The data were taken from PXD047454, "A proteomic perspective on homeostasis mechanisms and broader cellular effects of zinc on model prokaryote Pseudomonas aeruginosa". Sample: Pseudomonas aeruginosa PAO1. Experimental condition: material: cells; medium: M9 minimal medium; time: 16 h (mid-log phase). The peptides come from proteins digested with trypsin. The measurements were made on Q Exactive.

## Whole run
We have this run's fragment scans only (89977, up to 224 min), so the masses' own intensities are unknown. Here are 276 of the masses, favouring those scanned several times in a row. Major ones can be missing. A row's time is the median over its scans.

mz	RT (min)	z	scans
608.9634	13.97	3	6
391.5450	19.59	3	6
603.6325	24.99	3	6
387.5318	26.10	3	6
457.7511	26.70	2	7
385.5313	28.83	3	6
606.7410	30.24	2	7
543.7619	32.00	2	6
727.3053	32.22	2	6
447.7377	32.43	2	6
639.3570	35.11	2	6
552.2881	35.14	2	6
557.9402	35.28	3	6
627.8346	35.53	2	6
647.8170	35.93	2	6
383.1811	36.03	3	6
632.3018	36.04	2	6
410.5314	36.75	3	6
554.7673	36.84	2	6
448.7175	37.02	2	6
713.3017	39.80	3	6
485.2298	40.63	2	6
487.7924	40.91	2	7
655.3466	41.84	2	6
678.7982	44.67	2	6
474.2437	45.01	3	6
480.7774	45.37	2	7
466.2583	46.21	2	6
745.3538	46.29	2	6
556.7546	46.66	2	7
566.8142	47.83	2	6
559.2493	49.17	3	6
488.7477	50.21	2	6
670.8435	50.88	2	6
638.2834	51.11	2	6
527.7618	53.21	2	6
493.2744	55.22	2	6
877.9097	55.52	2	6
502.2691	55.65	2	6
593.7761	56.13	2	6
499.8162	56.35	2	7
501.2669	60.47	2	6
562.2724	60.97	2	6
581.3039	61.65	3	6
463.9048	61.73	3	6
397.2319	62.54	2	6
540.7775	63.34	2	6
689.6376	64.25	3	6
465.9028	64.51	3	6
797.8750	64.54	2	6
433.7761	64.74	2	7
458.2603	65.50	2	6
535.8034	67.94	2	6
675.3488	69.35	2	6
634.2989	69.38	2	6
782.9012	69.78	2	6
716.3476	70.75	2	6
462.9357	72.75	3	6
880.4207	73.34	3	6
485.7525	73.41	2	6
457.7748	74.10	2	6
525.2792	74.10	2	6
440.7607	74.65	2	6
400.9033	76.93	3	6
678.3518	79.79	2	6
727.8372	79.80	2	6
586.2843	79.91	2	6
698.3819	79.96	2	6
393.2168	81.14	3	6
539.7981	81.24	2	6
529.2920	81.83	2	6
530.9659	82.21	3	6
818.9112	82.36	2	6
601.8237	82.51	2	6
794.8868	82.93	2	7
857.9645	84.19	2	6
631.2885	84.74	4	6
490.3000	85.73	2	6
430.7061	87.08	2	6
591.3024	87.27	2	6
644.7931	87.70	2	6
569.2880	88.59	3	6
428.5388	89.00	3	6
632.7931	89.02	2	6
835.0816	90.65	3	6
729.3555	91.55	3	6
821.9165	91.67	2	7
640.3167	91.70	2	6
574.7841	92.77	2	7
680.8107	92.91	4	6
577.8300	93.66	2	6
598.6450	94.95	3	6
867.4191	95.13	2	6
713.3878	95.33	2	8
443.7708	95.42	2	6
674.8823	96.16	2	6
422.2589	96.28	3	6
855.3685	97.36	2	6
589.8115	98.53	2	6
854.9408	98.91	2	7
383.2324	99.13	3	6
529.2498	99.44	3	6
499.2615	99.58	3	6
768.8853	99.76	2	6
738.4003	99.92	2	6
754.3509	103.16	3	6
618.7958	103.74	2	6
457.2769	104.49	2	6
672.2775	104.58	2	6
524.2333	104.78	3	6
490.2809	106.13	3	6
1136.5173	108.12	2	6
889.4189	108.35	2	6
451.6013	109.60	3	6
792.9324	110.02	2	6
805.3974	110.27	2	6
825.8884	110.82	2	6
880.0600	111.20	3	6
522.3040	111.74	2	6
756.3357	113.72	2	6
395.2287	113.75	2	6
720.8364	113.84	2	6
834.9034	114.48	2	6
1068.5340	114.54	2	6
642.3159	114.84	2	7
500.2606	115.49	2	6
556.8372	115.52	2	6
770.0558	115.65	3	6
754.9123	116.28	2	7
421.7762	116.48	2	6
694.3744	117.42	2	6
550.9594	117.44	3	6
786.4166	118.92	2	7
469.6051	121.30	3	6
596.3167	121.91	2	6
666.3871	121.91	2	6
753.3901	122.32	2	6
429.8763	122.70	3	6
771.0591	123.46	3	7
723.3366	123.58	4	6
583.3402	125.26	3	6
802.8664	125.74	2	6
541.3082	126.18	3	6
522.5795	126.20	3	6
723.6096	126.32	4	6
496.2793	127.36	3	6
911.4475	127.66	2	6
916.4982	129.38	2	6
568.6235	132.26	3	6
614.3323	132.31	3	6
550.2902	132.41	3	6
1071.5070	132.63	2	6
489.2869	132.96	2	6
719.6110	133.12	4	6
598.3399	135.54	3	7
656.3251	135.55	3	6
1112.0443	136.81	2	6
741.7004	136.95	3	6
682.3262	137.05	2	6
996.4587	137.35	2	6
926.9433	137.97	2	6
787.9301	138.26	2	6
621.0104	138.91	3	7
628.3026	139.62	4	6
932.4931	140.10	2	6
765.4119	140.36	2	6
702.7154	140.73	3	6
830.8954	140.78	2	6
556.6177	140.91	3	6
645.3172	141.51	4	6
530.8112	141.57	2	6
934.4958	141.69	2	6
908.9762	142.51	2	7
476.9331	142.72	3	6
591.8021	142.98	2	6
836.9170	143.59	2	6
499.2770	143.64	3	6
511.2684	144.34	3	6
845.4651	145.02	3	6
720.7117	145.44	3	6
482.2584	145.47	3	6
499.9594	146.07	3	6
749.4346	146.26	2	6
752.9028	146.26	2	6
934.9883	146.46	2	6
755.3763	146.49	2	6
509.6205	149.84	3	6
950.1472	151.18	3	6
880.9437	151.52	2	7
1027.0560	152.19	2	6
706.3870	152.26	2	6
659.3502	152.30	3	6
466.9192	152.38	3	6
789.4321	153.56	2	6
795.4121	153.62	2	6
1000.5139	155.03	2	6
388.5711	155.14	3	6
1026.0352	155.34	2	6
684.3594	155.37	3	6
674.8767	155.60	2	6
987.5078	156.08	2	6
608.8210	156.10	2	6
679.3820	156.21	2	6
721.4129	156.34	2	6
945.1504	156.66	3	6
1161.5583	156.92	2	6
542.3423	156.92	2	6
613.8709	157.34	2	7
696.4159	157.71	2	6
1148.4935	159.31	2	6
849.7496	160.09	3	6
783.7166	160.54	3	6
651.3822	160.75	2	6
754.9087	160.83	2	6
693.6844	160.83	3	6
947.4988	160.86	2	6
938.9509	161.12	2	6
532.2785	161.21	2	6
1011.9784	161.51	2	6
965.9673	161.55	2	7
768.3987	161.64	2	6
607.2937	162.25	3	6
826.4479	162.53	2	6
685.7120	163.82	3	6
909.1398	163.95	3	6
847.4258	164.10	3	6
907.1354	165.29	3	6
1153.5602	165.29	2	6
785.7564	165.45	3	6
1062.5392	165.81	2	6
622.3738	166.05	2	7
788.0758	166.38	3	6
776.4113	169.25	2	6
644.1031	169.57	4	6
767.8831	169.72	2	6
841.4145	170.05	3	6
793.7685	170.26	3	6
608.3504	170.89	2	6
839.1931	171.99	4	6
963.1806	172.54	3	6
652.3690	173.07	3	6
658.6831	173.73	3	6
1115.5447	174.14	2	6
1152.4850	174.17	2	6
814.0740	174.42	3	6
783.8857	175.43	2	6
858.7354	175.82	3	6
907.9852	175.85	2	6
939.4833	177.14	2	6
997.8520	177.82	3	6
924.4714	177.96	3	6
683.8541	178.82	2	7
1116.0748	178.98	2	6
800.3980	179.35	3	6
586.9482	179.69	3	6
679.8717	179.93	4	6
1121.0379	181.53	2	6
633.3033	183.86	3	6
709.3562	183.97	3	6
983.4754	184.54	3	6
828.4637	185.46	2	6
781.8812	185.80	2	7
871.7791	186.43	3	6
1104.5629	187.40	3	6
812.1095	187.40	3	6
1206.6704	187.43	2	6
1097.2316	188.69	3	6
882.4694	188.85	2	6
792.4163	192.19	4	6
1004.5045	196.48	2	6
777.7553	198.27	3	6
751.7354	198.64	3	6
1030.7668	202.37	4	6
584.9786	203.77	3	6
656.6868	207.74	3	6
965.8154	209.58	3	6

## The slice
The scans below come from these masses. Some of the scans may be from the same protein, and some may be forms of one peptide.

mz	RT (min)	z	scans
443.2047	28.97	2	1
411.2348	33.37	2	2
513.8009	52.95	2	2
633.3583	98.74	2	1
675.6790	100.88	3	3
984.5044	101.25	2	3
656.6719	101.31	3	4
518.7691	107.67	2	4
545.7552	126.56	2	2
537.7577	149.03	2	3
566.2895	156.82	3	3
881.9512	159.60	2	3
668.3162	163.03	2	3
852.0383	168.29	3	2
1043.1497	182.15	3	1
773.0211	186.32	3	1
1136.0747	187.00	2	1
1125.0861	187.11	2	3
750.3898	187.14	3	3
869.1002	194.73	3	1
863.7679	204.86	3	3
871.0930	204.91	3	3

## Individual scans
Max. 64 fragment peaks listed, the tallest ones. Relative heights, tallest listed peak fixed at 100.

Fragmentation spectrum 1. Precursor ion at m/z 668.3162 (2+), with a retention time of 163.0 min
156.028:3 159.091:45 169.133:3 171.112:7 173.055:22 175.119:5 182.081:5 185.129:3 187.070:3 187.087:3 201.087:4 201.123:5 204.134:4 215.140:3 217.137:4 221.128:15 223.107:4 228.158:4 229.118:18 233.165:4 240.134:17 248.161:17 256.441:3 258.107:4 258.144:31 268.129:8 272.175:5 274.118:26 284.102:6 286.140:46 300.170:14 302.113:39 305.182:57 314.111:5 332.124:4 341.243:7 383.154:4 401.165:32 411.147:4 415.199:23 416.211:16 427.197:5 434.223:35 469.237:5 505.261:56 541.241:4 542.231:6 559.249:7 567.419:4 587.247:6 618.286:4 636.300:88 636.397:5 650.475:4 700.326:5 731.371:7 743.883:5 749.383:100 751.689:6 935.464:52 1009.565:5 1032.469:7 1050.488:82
Fragment assignments: [(749.383, "y7"), (636.300, "y6"), (1050.488, "y9"), (305.182, "y3"), (505.261, "y5"), (935.464, "y8"), (286.140, "b3"), (159.091, "immonium W"), (302.113, "int(DW)"), (434.223, "y4"), (401.165, "b4"), (258.144, "a3"), (274.118, "int(DW-CO)"), (415.199, "int(LDW)"), (173.055, "b2"), (229.118, "int(LD)"), (248.161, "y2"), (416.211, "y4-H2O"), (300.170, "int(WL)"), (268.129, "b3-H2O"), (559.249, "a5"), (171.112, "int(GL)"), (731.371, "y7-H2O"), (1032.469, "y9-H2O"), (587.247, "b5"), (201.123, "int(LD-CO)"), (272.175, "int(WL-CO)"), (700.326, "b6"), (618.286, "y6-H2O"), (201.087, "int(AE)"), (332.124, "int(MAE)"), (383.154, "b4-H2O"), (258.107, "int(AEG)"), (187.070, "int(EG)")]
Potential peptides:
1. DGLDWLMAEGTK	99%
From: DNA gyrase subunit B (gyrB, Q9I7C2)

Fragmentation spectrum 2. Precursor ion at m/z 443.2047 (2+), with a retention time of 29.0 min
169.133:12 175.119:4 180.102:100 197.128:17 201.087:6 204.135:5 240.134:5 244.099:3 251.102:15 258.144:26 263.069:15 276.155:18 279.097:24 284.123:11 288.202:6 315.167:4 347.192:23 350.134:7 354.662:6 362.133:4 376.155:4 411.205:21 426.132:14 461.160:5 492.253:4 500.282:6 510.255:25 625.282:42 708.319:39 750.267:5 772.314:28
Fragment assignments: [(625.282, "y5"), (708.319, "y6-CH4SO"), (772.314, "y6"), (258.144, "y2-H2O"), (510.255, "y4"), (347.192, "y3"), (411.205, "p-CH4SO²⁺"), (276.155, "y2"), (197.128, "b2-CH4SO"), (426.132, "int(M[Oxidation]DY)"), (350.134, "int(DYA)"), (376.155, "b3")]
Potential peptides:
1. LM[Oxidation]DYAEK	99%
From: Argininosuccinate synthase (argG, Q9HY84)

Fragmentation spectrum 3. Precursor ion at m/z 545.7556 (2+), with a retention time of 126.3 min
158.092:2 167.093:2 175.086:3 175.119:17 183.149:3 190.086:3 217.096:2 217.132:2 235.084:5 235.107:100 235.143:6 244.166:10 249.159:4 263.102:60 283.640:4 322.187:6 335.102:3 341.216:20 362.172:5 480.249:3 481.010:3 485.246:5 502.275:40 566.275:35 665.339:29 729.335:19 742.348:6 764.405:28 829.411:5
Fragment assignments: [(235.107, "a2"), (263.102, "b2"), (502.275, "y4-CH4SO"), (566.275, "y4"), (665.339, "y5-CH4SO"), (764.405, "y6-CH4SO"), (729.335, "y5"), (175.119, "y1"), (322.187, "y2"), (362.172, "b3"), (283.640, "y4²⁺"), (158.092, "y1-NH3")]
Potential peptides:
1. DFVYPM[Oxidation]FR	99%
From: Argininosuccinate synthase (argG, Q9HY84)

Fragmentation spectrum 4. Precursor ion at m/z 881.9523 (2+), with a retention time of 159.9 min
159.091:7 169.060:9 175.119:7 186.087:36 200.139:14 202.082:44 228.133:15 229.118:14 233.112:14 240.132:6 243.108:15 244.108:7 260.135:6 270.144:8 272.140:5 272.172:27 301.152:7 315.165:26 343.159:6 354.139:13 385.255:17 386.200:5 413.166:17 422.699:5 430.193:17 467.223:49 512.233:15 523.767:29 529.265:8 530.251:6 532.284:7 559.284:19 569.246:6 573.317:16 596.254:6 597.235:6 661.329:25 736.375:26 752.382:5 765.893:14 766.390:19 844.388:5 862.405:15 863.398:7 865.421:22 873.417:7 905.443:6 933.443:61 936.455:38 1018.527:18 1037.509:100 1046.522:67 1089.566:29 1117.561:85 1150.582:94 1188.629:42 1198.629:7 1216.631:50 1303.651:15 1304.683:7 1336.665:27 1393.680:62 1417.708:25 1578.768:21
Fragment assignments: [(1117.561, "b10"), (1046.522, "b9"), (933.443, "b8"), (1216.631, "b11"), (467.223, "b8²⁺"), (1188.629, "a11"), (1089.566, "a10"), (523.767, "b9²⁺"), (315.165, "int(SNL)"), (661.329, "b5"), (1417.708, "b13"), (766.390, "b14²⁺ 13C"), (559.284, "b10²⁺"), (1018.527, "a9"), (430.193, "int(SNLD)"), (1303.651, "b12"), (862.405, "b7"), (233.112, "y2"), (765.893, "b14²⁺"), (529.265, "y5-H2O"), (1198.629, "b11-H2O"), (532.284, "b4"), (301.152, "int(VSN)"), (905.443, "a8"), (343.159, "int(NLD)"), (530.251, "y5-NH3"), (844.388, "b7-H2O"), (386.200, "int(SNAL)"), (272.140, "b2")]
Potential peptides:
1. RDFIESNALAVSNLDV	99%
From: DNA gyrase subunit B (gyrB, Q9I7C2)
Likely also present: GQGQGWLTAEYGMLPR (2+, m/z 882.43): y1 175.119, b2 186.087, b3 243.108, y2 272.172, y3 385.255, y5 573.317, y6 736.375, y7 865.421, y8 936.455, y9 1037.509, y10 1150.582, y11 1336.665, y14 1578.768

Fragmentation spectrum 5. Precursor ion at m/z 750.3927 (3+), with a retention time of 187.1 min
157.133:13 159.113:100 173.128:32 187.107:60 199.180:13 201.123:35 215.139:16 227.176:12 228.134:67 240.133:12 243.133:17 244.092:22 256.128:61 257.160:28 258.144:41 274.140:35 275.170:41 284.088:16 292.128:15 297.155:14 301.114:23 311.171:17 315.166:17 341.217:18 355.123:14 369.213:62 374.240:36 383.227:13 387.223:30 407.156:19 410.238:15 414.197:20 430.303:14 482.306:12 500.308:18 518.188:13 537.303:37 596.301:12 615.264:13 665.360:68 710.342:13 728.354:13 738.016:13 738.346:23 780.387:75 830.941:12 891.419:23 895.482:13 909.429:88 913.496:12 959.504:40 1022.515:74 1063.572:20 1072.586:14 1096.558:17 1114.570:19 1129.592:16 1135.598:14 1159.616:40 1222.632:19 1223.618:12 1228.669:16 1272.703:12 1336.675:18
Fragment assignments: [(159.113, "a2"), (909.429, "y8"), (780.387, "y7"), (1022.515, "y9"), (665.360, "y6"), (228.134, "int(LN)"), (369.213, "b4-H2O"), (256.128, "b3-H2O"), (187.107, "b2"), (275.170, "y2"), (258.144, "y2-NH3"), (537.303, "y4"), (374.240, "y3"), (274.140, "b3"), (201.123, "int(SL)"), (173.128, "int(SL-CO)"), (387.223, "b4"), (257.160, "y2-H2O"), (301.114, "int(GDQ)"), (891.419, "y8-H2O"), (244.092, "int(DQ)"), (414.197, "int(LGDQ)"), (1114.570, "b11"), (1222.632, "y11"), (407.156, "int(DGAY)"), (500.308, "b5"), (1336.675, "y12"), (315.166, "int(LNS)"), (243.133, "int(LE)"), (1096.558, "b11-H2O"), (215.139, "int(LE-CO)"), (292.128, "int(GAY)"), (297.155, "int(LNS-H2O)"), (1135.598, "y10"), (199.180, "int(LL-CO)"), (895.482, "b9-H2O"), (913.496, "b9"), (227.176, "int(LL)")]
Potential peptides:
1. SVSLLGDQLNSLLEDGAYVQK	99%
From: DNA gyrase subunit B (gyrB, Q9I7C2)

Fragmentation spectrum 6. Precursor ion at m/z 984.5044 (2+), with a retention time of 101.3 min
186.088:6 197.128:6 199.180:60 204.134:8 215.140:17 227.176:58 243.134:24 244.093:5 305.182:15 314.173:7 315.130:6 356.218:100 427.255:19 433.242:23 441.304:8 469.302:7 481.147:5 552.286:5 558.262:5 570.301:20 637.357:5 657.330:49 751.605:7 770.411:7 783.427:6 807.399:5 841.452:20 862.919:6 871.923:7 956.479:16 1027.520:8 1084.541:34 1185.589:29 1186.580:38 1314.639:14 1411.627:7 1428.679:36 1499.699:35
Fragment assignments: [(356.218, "b3"), (199.180, "a2"), (227.176, "b2"), (657.330, "y7"), (1428.679, "y15"), (1499.699, "y16"), (1084.541, "y12"), (1185.589, "y13"), (243.134, "int(IE)"), (433.242, "y5"), (570.301, "y6"), (841.452, "y9"), (427.255, "int(IEIA)"), (215.140, "int(IE-CO)"), (956.479, "y10"), (305.182, "y3"), (1314.639, "y14"), (441.304, "a4"), (204.134, "y2"), (1027.520, "y11"), (469.302, "b4"), (1411.627, "y15-NH3"), (770.411, "y8"), (314.173, "int(EIA)"), (186.088, "int(AN)"), (862.919, "y18-NH3²⁺"), (315.130, "int(ANE)"), (783.427, "b7"), (244.093, "int(NE)"), (637.357, "b6-NH3"), (552.286, "y6-H2O")]
Potential peptides:
1. LIEIANETGADAISHGATGK	99%
From: Argininosuccinate synthase (argG, Q9HY84)

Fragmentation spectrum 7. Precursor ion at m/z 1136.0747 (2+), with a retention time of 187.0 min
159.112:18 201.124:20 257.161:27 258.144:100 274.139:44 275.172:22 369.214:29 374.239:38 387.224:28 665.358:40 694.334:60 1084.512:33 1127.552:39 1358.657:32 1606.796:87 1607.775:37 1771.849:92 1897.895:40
Fragment assignments: [(258.144, "y2-NH3"), (1771.849, "y16"), (1606.796, "b15"), (694.334, "b7"), (274.139, "b3"), (665.358, "y6"), (1897.895, "b18"), (1127.552, "p-NH3²⁺"), (374.239, "y3"), (369.214, "b4-H2O"), (387.224, "b4"), (257.161, "y2-H2O"), (275.172, "y2"), (201.124, "int(SL)"), (159.112, "a2")]
Potential peptides:
1. SVSLLGDQLNSLLEDGAYVQK with a sodium ion in place of a proton (+21.982 Da); the site is not settled	40%
From: DNA gyrase subunit B (gyrB, Q9I7C2), if the peptide is right

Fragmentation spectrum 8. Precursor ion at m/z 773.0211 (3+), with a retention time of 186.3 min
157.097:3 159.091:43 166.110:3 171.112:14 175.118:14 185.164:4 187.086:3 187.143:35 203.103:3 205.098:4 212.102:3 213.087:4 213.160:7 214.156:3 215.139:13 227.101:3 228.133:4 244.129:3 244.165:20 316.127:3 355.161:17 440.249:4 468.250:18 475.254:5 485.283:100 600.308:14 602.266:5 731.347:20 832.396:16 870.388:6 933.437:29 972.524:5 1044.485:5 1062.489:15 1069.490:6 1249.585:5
Fragment assignments: [(485.283, "y4"), (159.091, "immonium W"), (933.437, "y8"), (731.347, "y6"), (468.250, "y4-NH3"), (355.161, "int(PEQ)"), (832.396, "y7"), (1062.489, "y9"), (600.308, "y5"), (171.112, "b2"), (175.118, "y1"), (1069.490, "b10"), (602.266, "b6"), (1044.485, "y9-H2O"), (213.087, "int(DP)"), (228.133, "b3"), (203.103, "int(TT)"), (316.127, "int(WE)"), (212.102, "int(NP)"), (227.101, "int(PE)")]
Potential peptides:
1. GLGEMNPEQLWETTMDPNVR	99%
From: DNA gyrase subunit B (gyrB, Q9I7C2)

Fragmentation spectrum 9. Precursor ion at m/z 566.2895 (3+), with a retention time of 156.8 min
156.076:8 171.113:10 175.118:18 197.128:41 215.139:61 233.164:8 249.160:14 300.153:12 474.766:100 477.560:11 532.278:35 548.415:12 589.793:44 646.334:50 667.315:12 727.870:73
Fragment assignments: [(474.766, "y7²⁺"), (727.870, "y11²⁺"), (215.139, "a2"), (646.334, "y10²⁺"), (589.793, "y9²⁺"), (532.278, "y8²⁺"), (175.118, "y1")]
Potential peptides:
1. EIYIDDLREEFVR	99%
From: Argininosuccinate synthase (argG, Q9HY84)

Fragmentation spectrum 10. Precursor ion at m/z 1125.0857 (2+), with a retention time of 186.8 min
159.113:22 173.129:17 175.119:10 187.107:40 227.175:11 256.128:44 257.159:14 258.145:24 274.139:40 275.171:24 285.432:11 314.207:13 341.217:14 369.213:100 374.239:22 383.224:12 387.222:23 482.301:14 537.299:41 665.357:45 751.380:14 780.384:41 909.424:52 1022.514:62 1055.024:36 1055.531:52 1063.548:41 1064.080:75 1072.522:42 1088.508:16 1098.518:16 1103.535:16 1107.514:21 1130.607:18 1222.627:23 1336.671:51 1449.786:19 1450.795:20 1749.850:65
The same neutral mass as scan 5, in a different charge state and at about the same time. The peaks in common include that scan's y3, y4, y6, y7, y8, y9, y11 and y12.
Fragment assignments: [(369.213, "b4-H2O"), (1749.850, "y16"), (1022.514, "y9"), (909.424, "y8"), (1336.671, "y12"), (665.357, "y6"), (256.128, "b3-H2O"), (780.384, "y7"), (537.299, "y4"), (274.139, "b3"), (187.107, "b2"), (275.171, "y2"), (258.145, "y2-NH3"), (387.222, "b4"), (1222.627, "y11"), (374.239, "y3"), (159.113, "a2"), (482.301, "b5-H2O"), (257.159, "y2-H2O"), (314.207, "int(SLL)"), (227.175, "int(LL)")]
Potential peptides:
1. SVSLLGDQLNSLLEDGAYVQK	99%
From: DNA gyrase subunit B (gyrB, Q9I7C2)

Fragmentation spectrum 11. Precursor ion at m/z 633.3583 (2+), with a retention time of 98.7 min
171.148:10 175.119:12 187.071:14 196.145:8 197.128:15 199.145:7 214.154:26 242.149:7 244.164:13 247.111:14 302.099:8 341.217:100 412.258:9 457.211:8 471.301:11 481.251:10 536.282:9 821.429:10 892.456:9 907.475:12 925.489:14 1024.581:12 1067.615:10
Fragment assignments: [(341.217, "b3"), (214.154, "a2"), (187.071, "int(EG)"), (925.489, "b9"), (244.164, "y2"), (1024.581, "y10"), (907.475, "b9-H2O"), (412.258, "y4"), (302.099, "int(DEG)"), (242.149, "b2")]
Potential peptides:
1. QLVDEGLVAPPK	90%
From: Flavohemoglobin expression-modulating QEGLA motif protein (PA3697, Q9HXU3)

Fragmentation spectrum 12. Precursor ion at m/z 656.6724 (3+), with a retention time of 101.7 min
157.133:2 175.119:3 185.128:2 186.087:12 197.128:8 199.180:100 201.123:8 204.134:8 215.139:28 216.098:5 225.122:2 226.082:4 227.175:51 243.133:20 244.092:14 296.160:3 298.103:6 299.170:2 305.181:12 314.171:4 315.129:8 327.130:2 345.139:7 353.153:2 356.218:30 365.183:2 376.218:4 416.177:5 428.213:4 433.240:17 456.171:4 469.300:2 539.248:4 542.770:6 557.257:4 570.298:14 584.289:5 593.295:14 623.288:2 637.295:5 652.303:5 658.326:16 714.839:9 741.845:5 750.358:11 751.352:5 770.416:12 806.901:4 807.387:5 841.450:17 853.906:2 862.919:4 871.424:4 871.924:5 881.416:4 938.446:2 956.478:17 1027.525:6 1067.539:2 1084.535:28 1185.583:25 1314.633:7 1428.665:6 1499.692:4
The same neutral mass as scan 6, at another charge and at about the same time. Recurring here: scan 6's y8, y9, y10, y11, y12, y13, y14 and y15.
Fragment assignments: [(199.180, "a2"), (227.175, "b2"), (356.218, "b3"), (1084.535, "y12"), (215.139, "int(IE-CO)"), (1185.583, "y13"), (243.133, "int(IE)"), (433.240, "y5"), (956.478, "y10"), (841.450, "y9"), (244.092, "int(NE)"), (570.298, "y6"), (593.295, "y13²⁺"), (186.087, "int(AN)"), (770.416, "y8"), (305.181, "y3"), (750.358, "y16²⁺"), (714.839, "y15²⁺"), (315.129, "int(ANE)"), (204.134, "y2"), (201.123, "int(IS)"), (345.139, "int(NET)"), (1314.633, "y14"), (1428.665, "y15"), (1027.525, "y11"), (542.770, "y12²⁺"), (416.177, "int(ANET)"), (871.924, "y18²⁺ 13C"), (741.845, "y16-NH3²⁺"), (584.289, "y13-H2O²⁺"), (216.098, "int(NE-CO)"), (806.901, "y17²⁺"), (376.218, "y4"), (428.213, "int(EIAN)"), (226.082, "int(NE-H2O)"), (314.171, "int(EIA)"), (871.424, "y18²⁺"), (296.160, "int(EIA-H2O)"), (185.128, "int(IA)"), (157.133, "int(IA-CO)"), (225.122, "int(IE-H2O)"), (353.153, "int(SHGA)"), (327.130, "int(NET-H2O)"), (469.300, "b4"), (299.170, "int(IAN)")]
Potential peptides:
1. LIEIANETGADAISHGATGK	99%
From: Argininosuccinate synthase (argG, Q9HY84)

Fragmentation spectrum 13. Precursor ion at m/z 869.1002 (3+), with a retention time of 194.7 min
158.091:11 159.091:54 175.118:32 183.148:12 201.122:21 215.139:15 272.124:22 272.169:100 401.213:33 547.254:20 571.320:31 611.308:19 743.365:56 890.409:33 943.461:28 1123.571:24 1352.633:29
Fragment assignments: [(272.169, "y2"), (743.365, "y7"), (401.213, "y3"), (175.118, "y1"), (571.320, "y5"), (201.122, "b2"), (215.139, "int(TI)"), (158.091, "y1-NH3")]
Potential peptides:
1. VTIEDAIAADQIFNTLM[Oxidation]GDAVEPR	90%
From: DNA gyrase subunit B (gyrB, Q9I7C2)

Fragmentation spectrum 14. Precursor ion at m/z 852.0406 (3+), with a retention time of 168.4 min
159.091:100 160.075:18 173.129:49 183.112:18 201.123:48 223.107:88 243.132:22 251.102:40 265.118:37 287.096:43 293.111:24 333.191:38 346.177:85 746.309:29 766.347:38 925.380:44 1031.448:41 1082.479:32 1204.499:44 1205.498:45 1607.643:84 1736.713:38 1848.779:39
Fragment assignments: [(159.091, "immonium W"), (223.107, "int(SY-CO)"), (346.177, "b3-H2O"), (173.129, "a2"), (201.123, "b2"), (1205.498, "y9 13C"), (1204.499, "y9"), (1031.448, "y17²⁺"), (251.102, "int(SY)"), (1848.779, "y14"), (333.191, "y2"), (265.118, "int(YE-CO)"), (746.309, "y11²⁺"), (293.111, "int(YE)"), (243.132, "int(LE)"), (183.112, "b2-H2O")]
Potential peptides:
1. ISYEGGVLEDTWTEHEEDMWK	90%
From: Argininosuccinate synthase (argG, Q9HY84)

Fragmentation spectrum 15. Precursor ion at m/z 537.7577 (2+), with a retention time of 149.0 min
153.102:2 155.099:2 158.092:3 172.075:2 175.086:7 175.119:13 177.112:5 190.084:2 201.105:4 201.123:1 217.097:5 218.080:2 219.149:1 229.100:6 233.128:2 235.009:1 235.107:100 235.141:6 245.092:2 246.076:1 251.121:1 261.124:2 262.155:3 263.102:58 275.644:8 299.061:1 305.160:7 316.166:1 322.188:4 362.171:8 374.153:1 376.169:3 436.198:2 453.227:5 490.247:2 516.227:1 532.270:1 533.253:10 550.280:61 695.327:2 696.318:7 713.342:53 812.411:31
Against scan 3, the neutral mass is about 16.00 Da lighter. Shared peaks include scan 3's b2, b3, y1 and y2. Moved by the same mass, divided by the ion's charge: that scan's y4 to 550.280, y4²⁺ to 275.644, y5 to 713.342.
Fragment assignments: [(235.107, "a2"), (550.280, "y4"), (263.102, "b2"), (713.342, "y5"), (812.411, "y6"), (175.119, "y1"), (533.253, "y4-NH3"), (362.171, "b3"), (275.644, "y4²⁺"), (305.160, "y2-NH3"), (696.318, "y5-NH3"), (229.100, "int(PM)"), (453.227, "y3"), (322.188, "y2"), (201.105, "int(PM-CO)"), (376.169, "int(PMF)"), (158.092, "y1-NH3"), (436.198, "y3-NH3"), (233.128, "int(YP-CO)"), (261.124, "int(YP)"), (245.092, "b2-H2O"), (532.270, "y4-H2O")]
Potential peptides:
1. DFVYPMFR	99%
From: Argininosuccinate synthase (argG, Q9HY84)

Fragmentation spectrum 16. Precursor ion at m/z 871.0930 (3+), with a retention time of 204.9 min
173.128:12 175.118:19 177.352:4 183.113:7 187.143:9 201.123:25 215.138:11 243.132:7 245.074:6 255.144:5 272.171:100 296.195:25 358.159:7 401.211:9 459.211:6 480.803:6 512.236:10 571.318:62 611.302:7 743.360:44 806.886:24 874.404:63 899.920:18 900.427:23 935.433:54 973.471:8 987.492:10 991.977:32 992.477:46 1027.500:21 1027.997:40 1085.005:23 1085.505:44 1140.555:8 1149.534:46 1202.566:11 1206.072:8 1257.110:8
Against scan 13, this peptide measures about 5.98 Da heavier. The peaks in common include scan 13's b2, y1, y2, y3, y5 and y7.
Fragment assignments: [(272.171, "y2"), (874.404, "y8"), (571.318, "y5"), (935.433, "y17²⁺"), (992.477, "y18²⁺ 13C"), (1149.534, "b11"), (743.360, "y7"), (1085.505, "y20²⁺ 13C"), (1027.997, "y19²⁺ 13C"), (991.977, "y18²⁺"), (296.195, "b3-H2O"), (201.123, "b2"), (900.427, "y16²⁺ 13C"), (1085.005, "y20²⁺"), (1027.500, "y19²⁺"), (175.118, "y1"), (899.920, "y16²⁺"), (173.128, "a2"), (1202.566, "y11"), (215.138, "int(TI)"), (987.492, "y9"), (401.211, "y3"), (187.143, "int(TI-CO)"), (1206.072, "y22²⁺"), (358.159, "int(IED)"), (611.302, "b6-H2O"), (183.113, "b2-H2O"), (243.132, "int(IE)"), (245.074, "int(ED)"), (255.144, "y2-NH3")]
Potential peptides:
1. VTIEDAIAADQIFNTLMGDAVEPR with a sodium ion in place of a proton (+21.982 Da) (unlocalised)	90%
From: DNA gyrase subunit B (gyrB, Q9I7C2)

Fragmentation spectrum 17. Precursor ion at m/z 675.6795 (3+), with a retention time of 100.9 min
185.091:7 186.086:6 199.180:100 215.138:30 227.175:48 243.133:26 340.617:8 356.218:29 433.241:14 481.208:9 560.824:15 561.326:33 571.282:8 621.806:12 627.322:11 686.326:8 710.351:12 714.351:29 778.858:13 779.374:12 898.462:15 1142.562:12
Against scan 12, the neutral mass is about 57.02 Da heavier. Recurring here: scan 12's b2, b3 and y5. Shifted by that mass, divided by the ion's charge: that scan's y6 to 627.322, y9 to 898.462, y12²⁺ to 571.282, y13²⁺ to 621.806, y16²⁺ to 778.858.
Fragment assignments: [(199.180, "a2"), (227.175, "b2"), (215.138, "int(IE-CO)"), (356.218, "b3"), (714.351, "y7"), (243.133, "int(IE)"), (898.462, "y9"), (433.241, "y5"), (778.858, "y16²⁺"), (621.806, "y13²⁺"), (627.322, "y6"), (686.326, "y14²⁺"), (571.282, "y12²⁺"), (186.086, "int(AN)")]
Potential peptides:
1. LIEIANETGADAISH[Carbamidomethyl]GATGK	75%
From: Argininosuccinate synthase (argG, Q9HY84), if the peptide is right

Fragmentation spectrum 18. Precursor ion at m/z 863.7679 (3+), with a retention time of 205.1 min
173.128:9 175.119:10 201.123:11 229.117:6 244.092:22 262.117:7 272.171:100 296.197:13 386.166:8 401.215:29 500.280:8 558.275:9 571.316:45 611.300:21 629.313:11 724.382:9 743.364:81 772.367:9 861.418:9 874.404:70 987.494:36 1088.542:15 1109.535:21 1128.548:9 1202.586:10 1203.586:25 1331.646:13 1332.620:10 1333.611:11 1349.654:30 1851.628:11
Relative to scan 13, the neutral mass is about 16.00 Da lighter. The peaks in common include that scan's b2, y1, y2, y3, y5 and y7.
Fragment assignments: [(272.171, "y2"), (743.364, "y7"), (874.404, "y8"), (571.316, "y5"), (987.494, "y9"), (1349.654, "y12"), (401.215, "y3"), (244.092, "int(DQ)"), (1109.535, "b11-H2O"), (611.300, "b6-H2O"), (1088.542, "y10"), (1331.646, "y12-H2O"), (296.197, "b3-H2O"), (1333.611, "y12-NH3 13C"), (201.123, "b2"), (629.313, "b6"), (1332.620, "y12-NH3"), (175.119, "y1"), (1202.586, "y11"), (724.382, "b7-H2O"), (173.128, "a2"), (558.275, "b5"), (500.280, "y4"), (386.166, "int(AADQ)"), (262.117, "int(FN)"), (229.117, "int(VE)")]
Potential peptides:
1. VTIEDAIAADQIFNTLMGDAVEPR	99%
From: DNA gyrase subunit B (gyrB, Q9I7C2)

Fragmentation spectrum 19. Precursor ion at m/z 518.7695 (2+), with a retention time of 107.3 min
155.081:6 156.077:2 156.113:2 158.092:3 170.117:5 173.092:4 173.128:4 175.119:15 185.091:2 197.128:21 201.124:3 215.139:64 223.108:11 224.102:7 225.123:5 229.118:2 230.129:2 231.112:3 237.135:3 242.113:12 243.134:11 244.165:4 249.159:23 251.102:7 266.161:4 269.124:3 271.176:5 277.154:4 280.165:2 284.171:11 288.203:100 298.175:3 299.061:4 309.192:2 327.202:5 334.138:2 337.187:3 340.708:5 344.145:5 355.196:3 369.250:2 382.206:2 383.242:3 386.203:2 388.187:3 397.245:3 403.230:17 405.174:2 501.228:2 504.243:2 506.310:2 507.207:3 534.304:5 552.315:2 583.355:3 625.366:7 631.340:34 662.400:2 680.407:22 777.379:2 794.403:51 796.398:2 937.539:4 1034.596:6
Fragment assignments: [(288.203, "y2"), (215.139, "a2"), (794.403, "y6"), (631.340, "y5"), (249.159, "int(IY-CO)"), (403.230, "y3"), (175.119, "y1"), (243.134, "b2"), (271.176, "y2-NH3"), (225.123, "b2-H2O"), (344.145, "int(IDD)"), (277.154, "int(IY)"), (158.092, "y1-NH3"), (507.207, "int(YIDD)"), (388.187, "b3-H2O"), (201.124, "int(ID-CO)"), (777.379, "y6-NH3"), (501.228, "y4-NH3"), (386.203, "y3-NH3"), (229.118, "int(ID)")]
Potential peptides:
1. EIYIDDLR	99%
From: Argininosuccinate synthase (argG, Q9HY84)

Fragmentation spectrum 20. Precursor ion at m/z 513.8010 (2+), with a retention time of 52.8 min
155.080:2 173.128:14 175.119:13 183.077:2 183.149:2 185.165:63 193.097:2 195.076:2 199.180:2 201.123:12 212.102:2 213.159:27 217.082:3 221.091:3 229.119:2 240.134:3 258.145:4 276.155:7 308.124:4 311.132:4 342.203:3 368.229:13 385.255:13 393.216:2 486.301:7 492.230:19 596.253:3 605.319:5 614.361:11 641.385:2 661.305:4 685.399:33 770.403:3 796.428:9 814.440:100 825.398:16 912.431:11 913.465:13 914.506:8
Fragment assignments: [(814.440, "y7"), (185.165, "a2"), (685.399, "y6"), (213.159, "b2"), (175.119, "y1"), (368.229, "y3-NH3"), (385.255, "y3"), (614.361, "y5"), (796.428, "y7-H2O"), (486.301, "y4"), (342.203, "b3"), (229.119, "int(VE)")]
Potential peptides:
1. IVEAQTPIR	99%
From: Flavohemoglobin expression-modulating QEGLA motif protein (PA3697, Q9HXU3)
Likely also present: LSGYISEEK (2+, m/z 513.26): b2 201.123, b3 258.145, y2 276.155, y4 492.230, y7 825.398, y8 912.431

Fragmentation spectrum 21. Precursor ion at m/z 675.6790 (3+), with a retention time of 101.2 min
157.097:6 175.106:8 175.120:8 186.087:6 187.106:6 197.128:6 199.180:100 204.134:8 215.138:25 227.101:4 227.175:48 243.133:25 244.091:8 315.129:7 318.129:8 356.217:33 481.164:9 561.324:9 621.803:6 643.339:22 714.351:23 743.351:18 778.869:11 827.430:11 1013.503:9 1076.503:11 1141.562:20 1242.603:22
Relative to scan 12, the neutral mass is about 57.02 Da heavier. Recurring here: scan 12's b2, b3 and y2. Moved by the same mass, divided by the ion's charge: that scan's y8 to 827.430, y10 to 1013.503, y12 to 1141.562, y13 to 1242.603, y13²⁺ to 621.803.
Fragment assignments: [(199.180, "a2"), (227.175, "b2"), (356.217, "b3"), (215.138, "int(IE-CO)"), (243.133, "int(IE)"), (714.351, "y7"), (1242.603, "y13"), (1141.562, "y12"), (743.351, "y15²⁺"), (827.430, "y8"), (778.869, "y16²⁺"), (1013.503, "y10"), (204.134, "y2"), (244.091, "int(NE)"), (315.129, "int(ANE)"), (186.087, "int(AN)"), (621.803, "y13²⁺"), (187.106, "y2-NH3")]
Potential peptides:
1. LIEIANETGADAISH[Carbamidomethyl]GATGK	70%
From: Argininosuccinate synthase (argG, Q9HY84), if the peptide is right

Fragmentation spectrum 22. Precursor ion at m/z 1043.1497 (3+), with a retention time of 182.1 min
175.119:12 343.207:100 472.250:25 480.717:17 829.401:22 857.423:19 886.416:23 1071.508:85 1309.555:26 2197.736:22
Fragment assignments: [(343.207, "y3"), (1071.508, "y10"), (1309.555, "b10"), (472.250, "y4"), (886.416, "y8"), (829.401, "y7"), (175.119, "y1")]
Potential peptides:
1. WLQDTYNC[Carbamidomethyl]EVVTFTADLGQGEEVEPAR	90%
From: Argininosuccinate synthase (argG, Q9HY84)

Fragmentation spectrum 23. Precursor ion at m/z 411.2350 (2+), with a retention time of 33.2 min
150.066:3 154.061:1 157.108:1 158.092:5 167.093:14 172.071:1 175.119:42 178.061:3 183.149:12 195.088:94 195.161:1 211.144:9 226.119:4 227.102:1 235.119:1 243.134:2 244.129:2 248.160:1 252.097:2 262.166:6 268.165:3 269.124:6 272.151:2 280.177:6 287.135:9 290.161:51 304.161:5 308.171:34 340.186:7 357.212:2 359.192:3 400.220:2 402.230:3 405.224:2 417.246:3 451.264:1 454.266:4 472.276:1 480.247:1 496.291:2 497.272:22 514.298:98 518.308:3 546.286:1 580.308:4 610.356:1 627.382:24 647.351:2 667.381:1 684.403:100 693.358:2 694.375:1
Fragment assignments: [(684.403, "y6"), (514.298, "y4"), (195.088, "b2"), (290.161, "b3-H2O"), (175.119, "y1"), (308.171, "b3"), (627.382, "y5"), (497.272, "y4-NH3"), (167.093, "a2"), (183.149, "int(IP-CO)"), (287.135, "y2-NH3"), (211.144, "int(IP)"), (340.186, "int(PIE)"), (280.177, "a3"), (304.161, "y2"), (158.092, "y1-NH3"), (518.308, "b5"), (417.246, "y3"), (402.230, "p-H2O²⁺"), (268.165, "int(GIP)"), (400.220, "y3-NH3"), (405.224, "b4"), (243.134, "int(IE)"), (496.291, "y4-H2O"), (647.351, "b6"), (610.356, "y5-NH3"), (667.381, "y6-NH3"), (157.108, "y1-H2O")]
Potential peptides:
1. HGIPIER	99%
From: Argininosuccinate synthase (argG, Q9HY84)

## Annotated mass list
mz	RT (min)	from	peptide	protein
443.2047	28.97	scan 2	LM[Oxidation]DYAEK	argG
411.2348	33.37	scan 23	HGIPIER	argG
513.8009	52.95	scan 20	IVEAQTPIR	Flavohemoglobin expression-modulating QEGLA motif protein (Q9HXU3)
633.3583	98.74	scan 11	QLVDEGLVAPPK	Flavohemoglobin expression-modulating QEGLA motif protein (Q9HXU3)
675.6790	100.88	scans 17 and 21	LIEIANETGADAISH[Carbamidomethyl]GATGK (uncertain)	argG, if the peptide is right
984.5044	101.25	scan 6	LIEIANETGADAISHGATGK	argG
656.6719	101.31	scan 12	LIEIANETGADAISHGATGK	argG
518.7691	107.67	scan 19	EIYIDDLR	argG
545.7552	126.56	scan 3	DFVYPM[Oxidation]FR	argG
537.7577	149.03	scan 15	DFVYPMFR	argG
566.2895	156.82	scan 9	EIYIDDLREEFVR	argG
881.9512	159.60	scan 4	RDFIESNALAVSNLDV	gyrB
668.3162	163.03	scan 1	DGLDWLMAEGTK	gyrB
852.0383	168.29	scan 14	ISYEGGVLEDTWTEHEEDMWK	argG
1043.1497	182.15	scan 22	WLQDTYNC[Carbamidomethyl]EVVTFTADLGQGEEVEPAR	argG
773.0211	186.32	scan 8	GLGEMNPEQLWETTMDPNVR	gyrB
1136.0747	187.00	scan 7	SVSLLGDQLNSLLEDGAYVQK with a sodium ion in place of a proton (+21.982 Da) (unlocalised) (only a guess)	gyrB, if the peptide is right
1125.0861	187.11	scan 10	SVSLLGDQLNSLLEDGAYVQK	gyrB
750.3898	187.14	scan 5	SVSLLGDQLNSLLEDGAYVQK	gyrB
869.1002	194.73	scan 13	VTIEDAIAADQIFNTLM[Oxidation]GDAVEPR	gyrB
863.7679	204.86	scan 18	VTIEDAIAADQIFNTLMGDAVEPR	gyrB
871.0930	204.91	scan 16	VTIEDAIAADQIFNTLMGDAVEPR plus a sodium ion in place of a proton (+21.982 Da), site not determined	gyrB

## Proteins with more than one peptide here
- Scans 1, 4, 5, 8, 10, 13, 16 and 18: 5 peptides of DNA gyrase subunit B (gyrB, Q9I7C2). These scans cover residues 691-711, 723-734, 743-762 and 767-806 of its 806 residues. Scan 7 may belong here too.
- Scans 2, 3, 6, 9, 12, 14, 15, 19, 22 and 23: 8 peptides of Argininosuccinate synthase (argG, Q9HY84). These scans cover residues 23-49, 59-79, 103-122, 157-170 and 187-207 of its 405 residues. Scans 17 and 21 may belong here too.
- Scans 11 and 20: 2 peptides of Flavohemoglobin expression-modulating QEGLA motif protein (PA3697, Q9HXU3). These scans cover residues 21-29 and 382-393 of its 431 residues.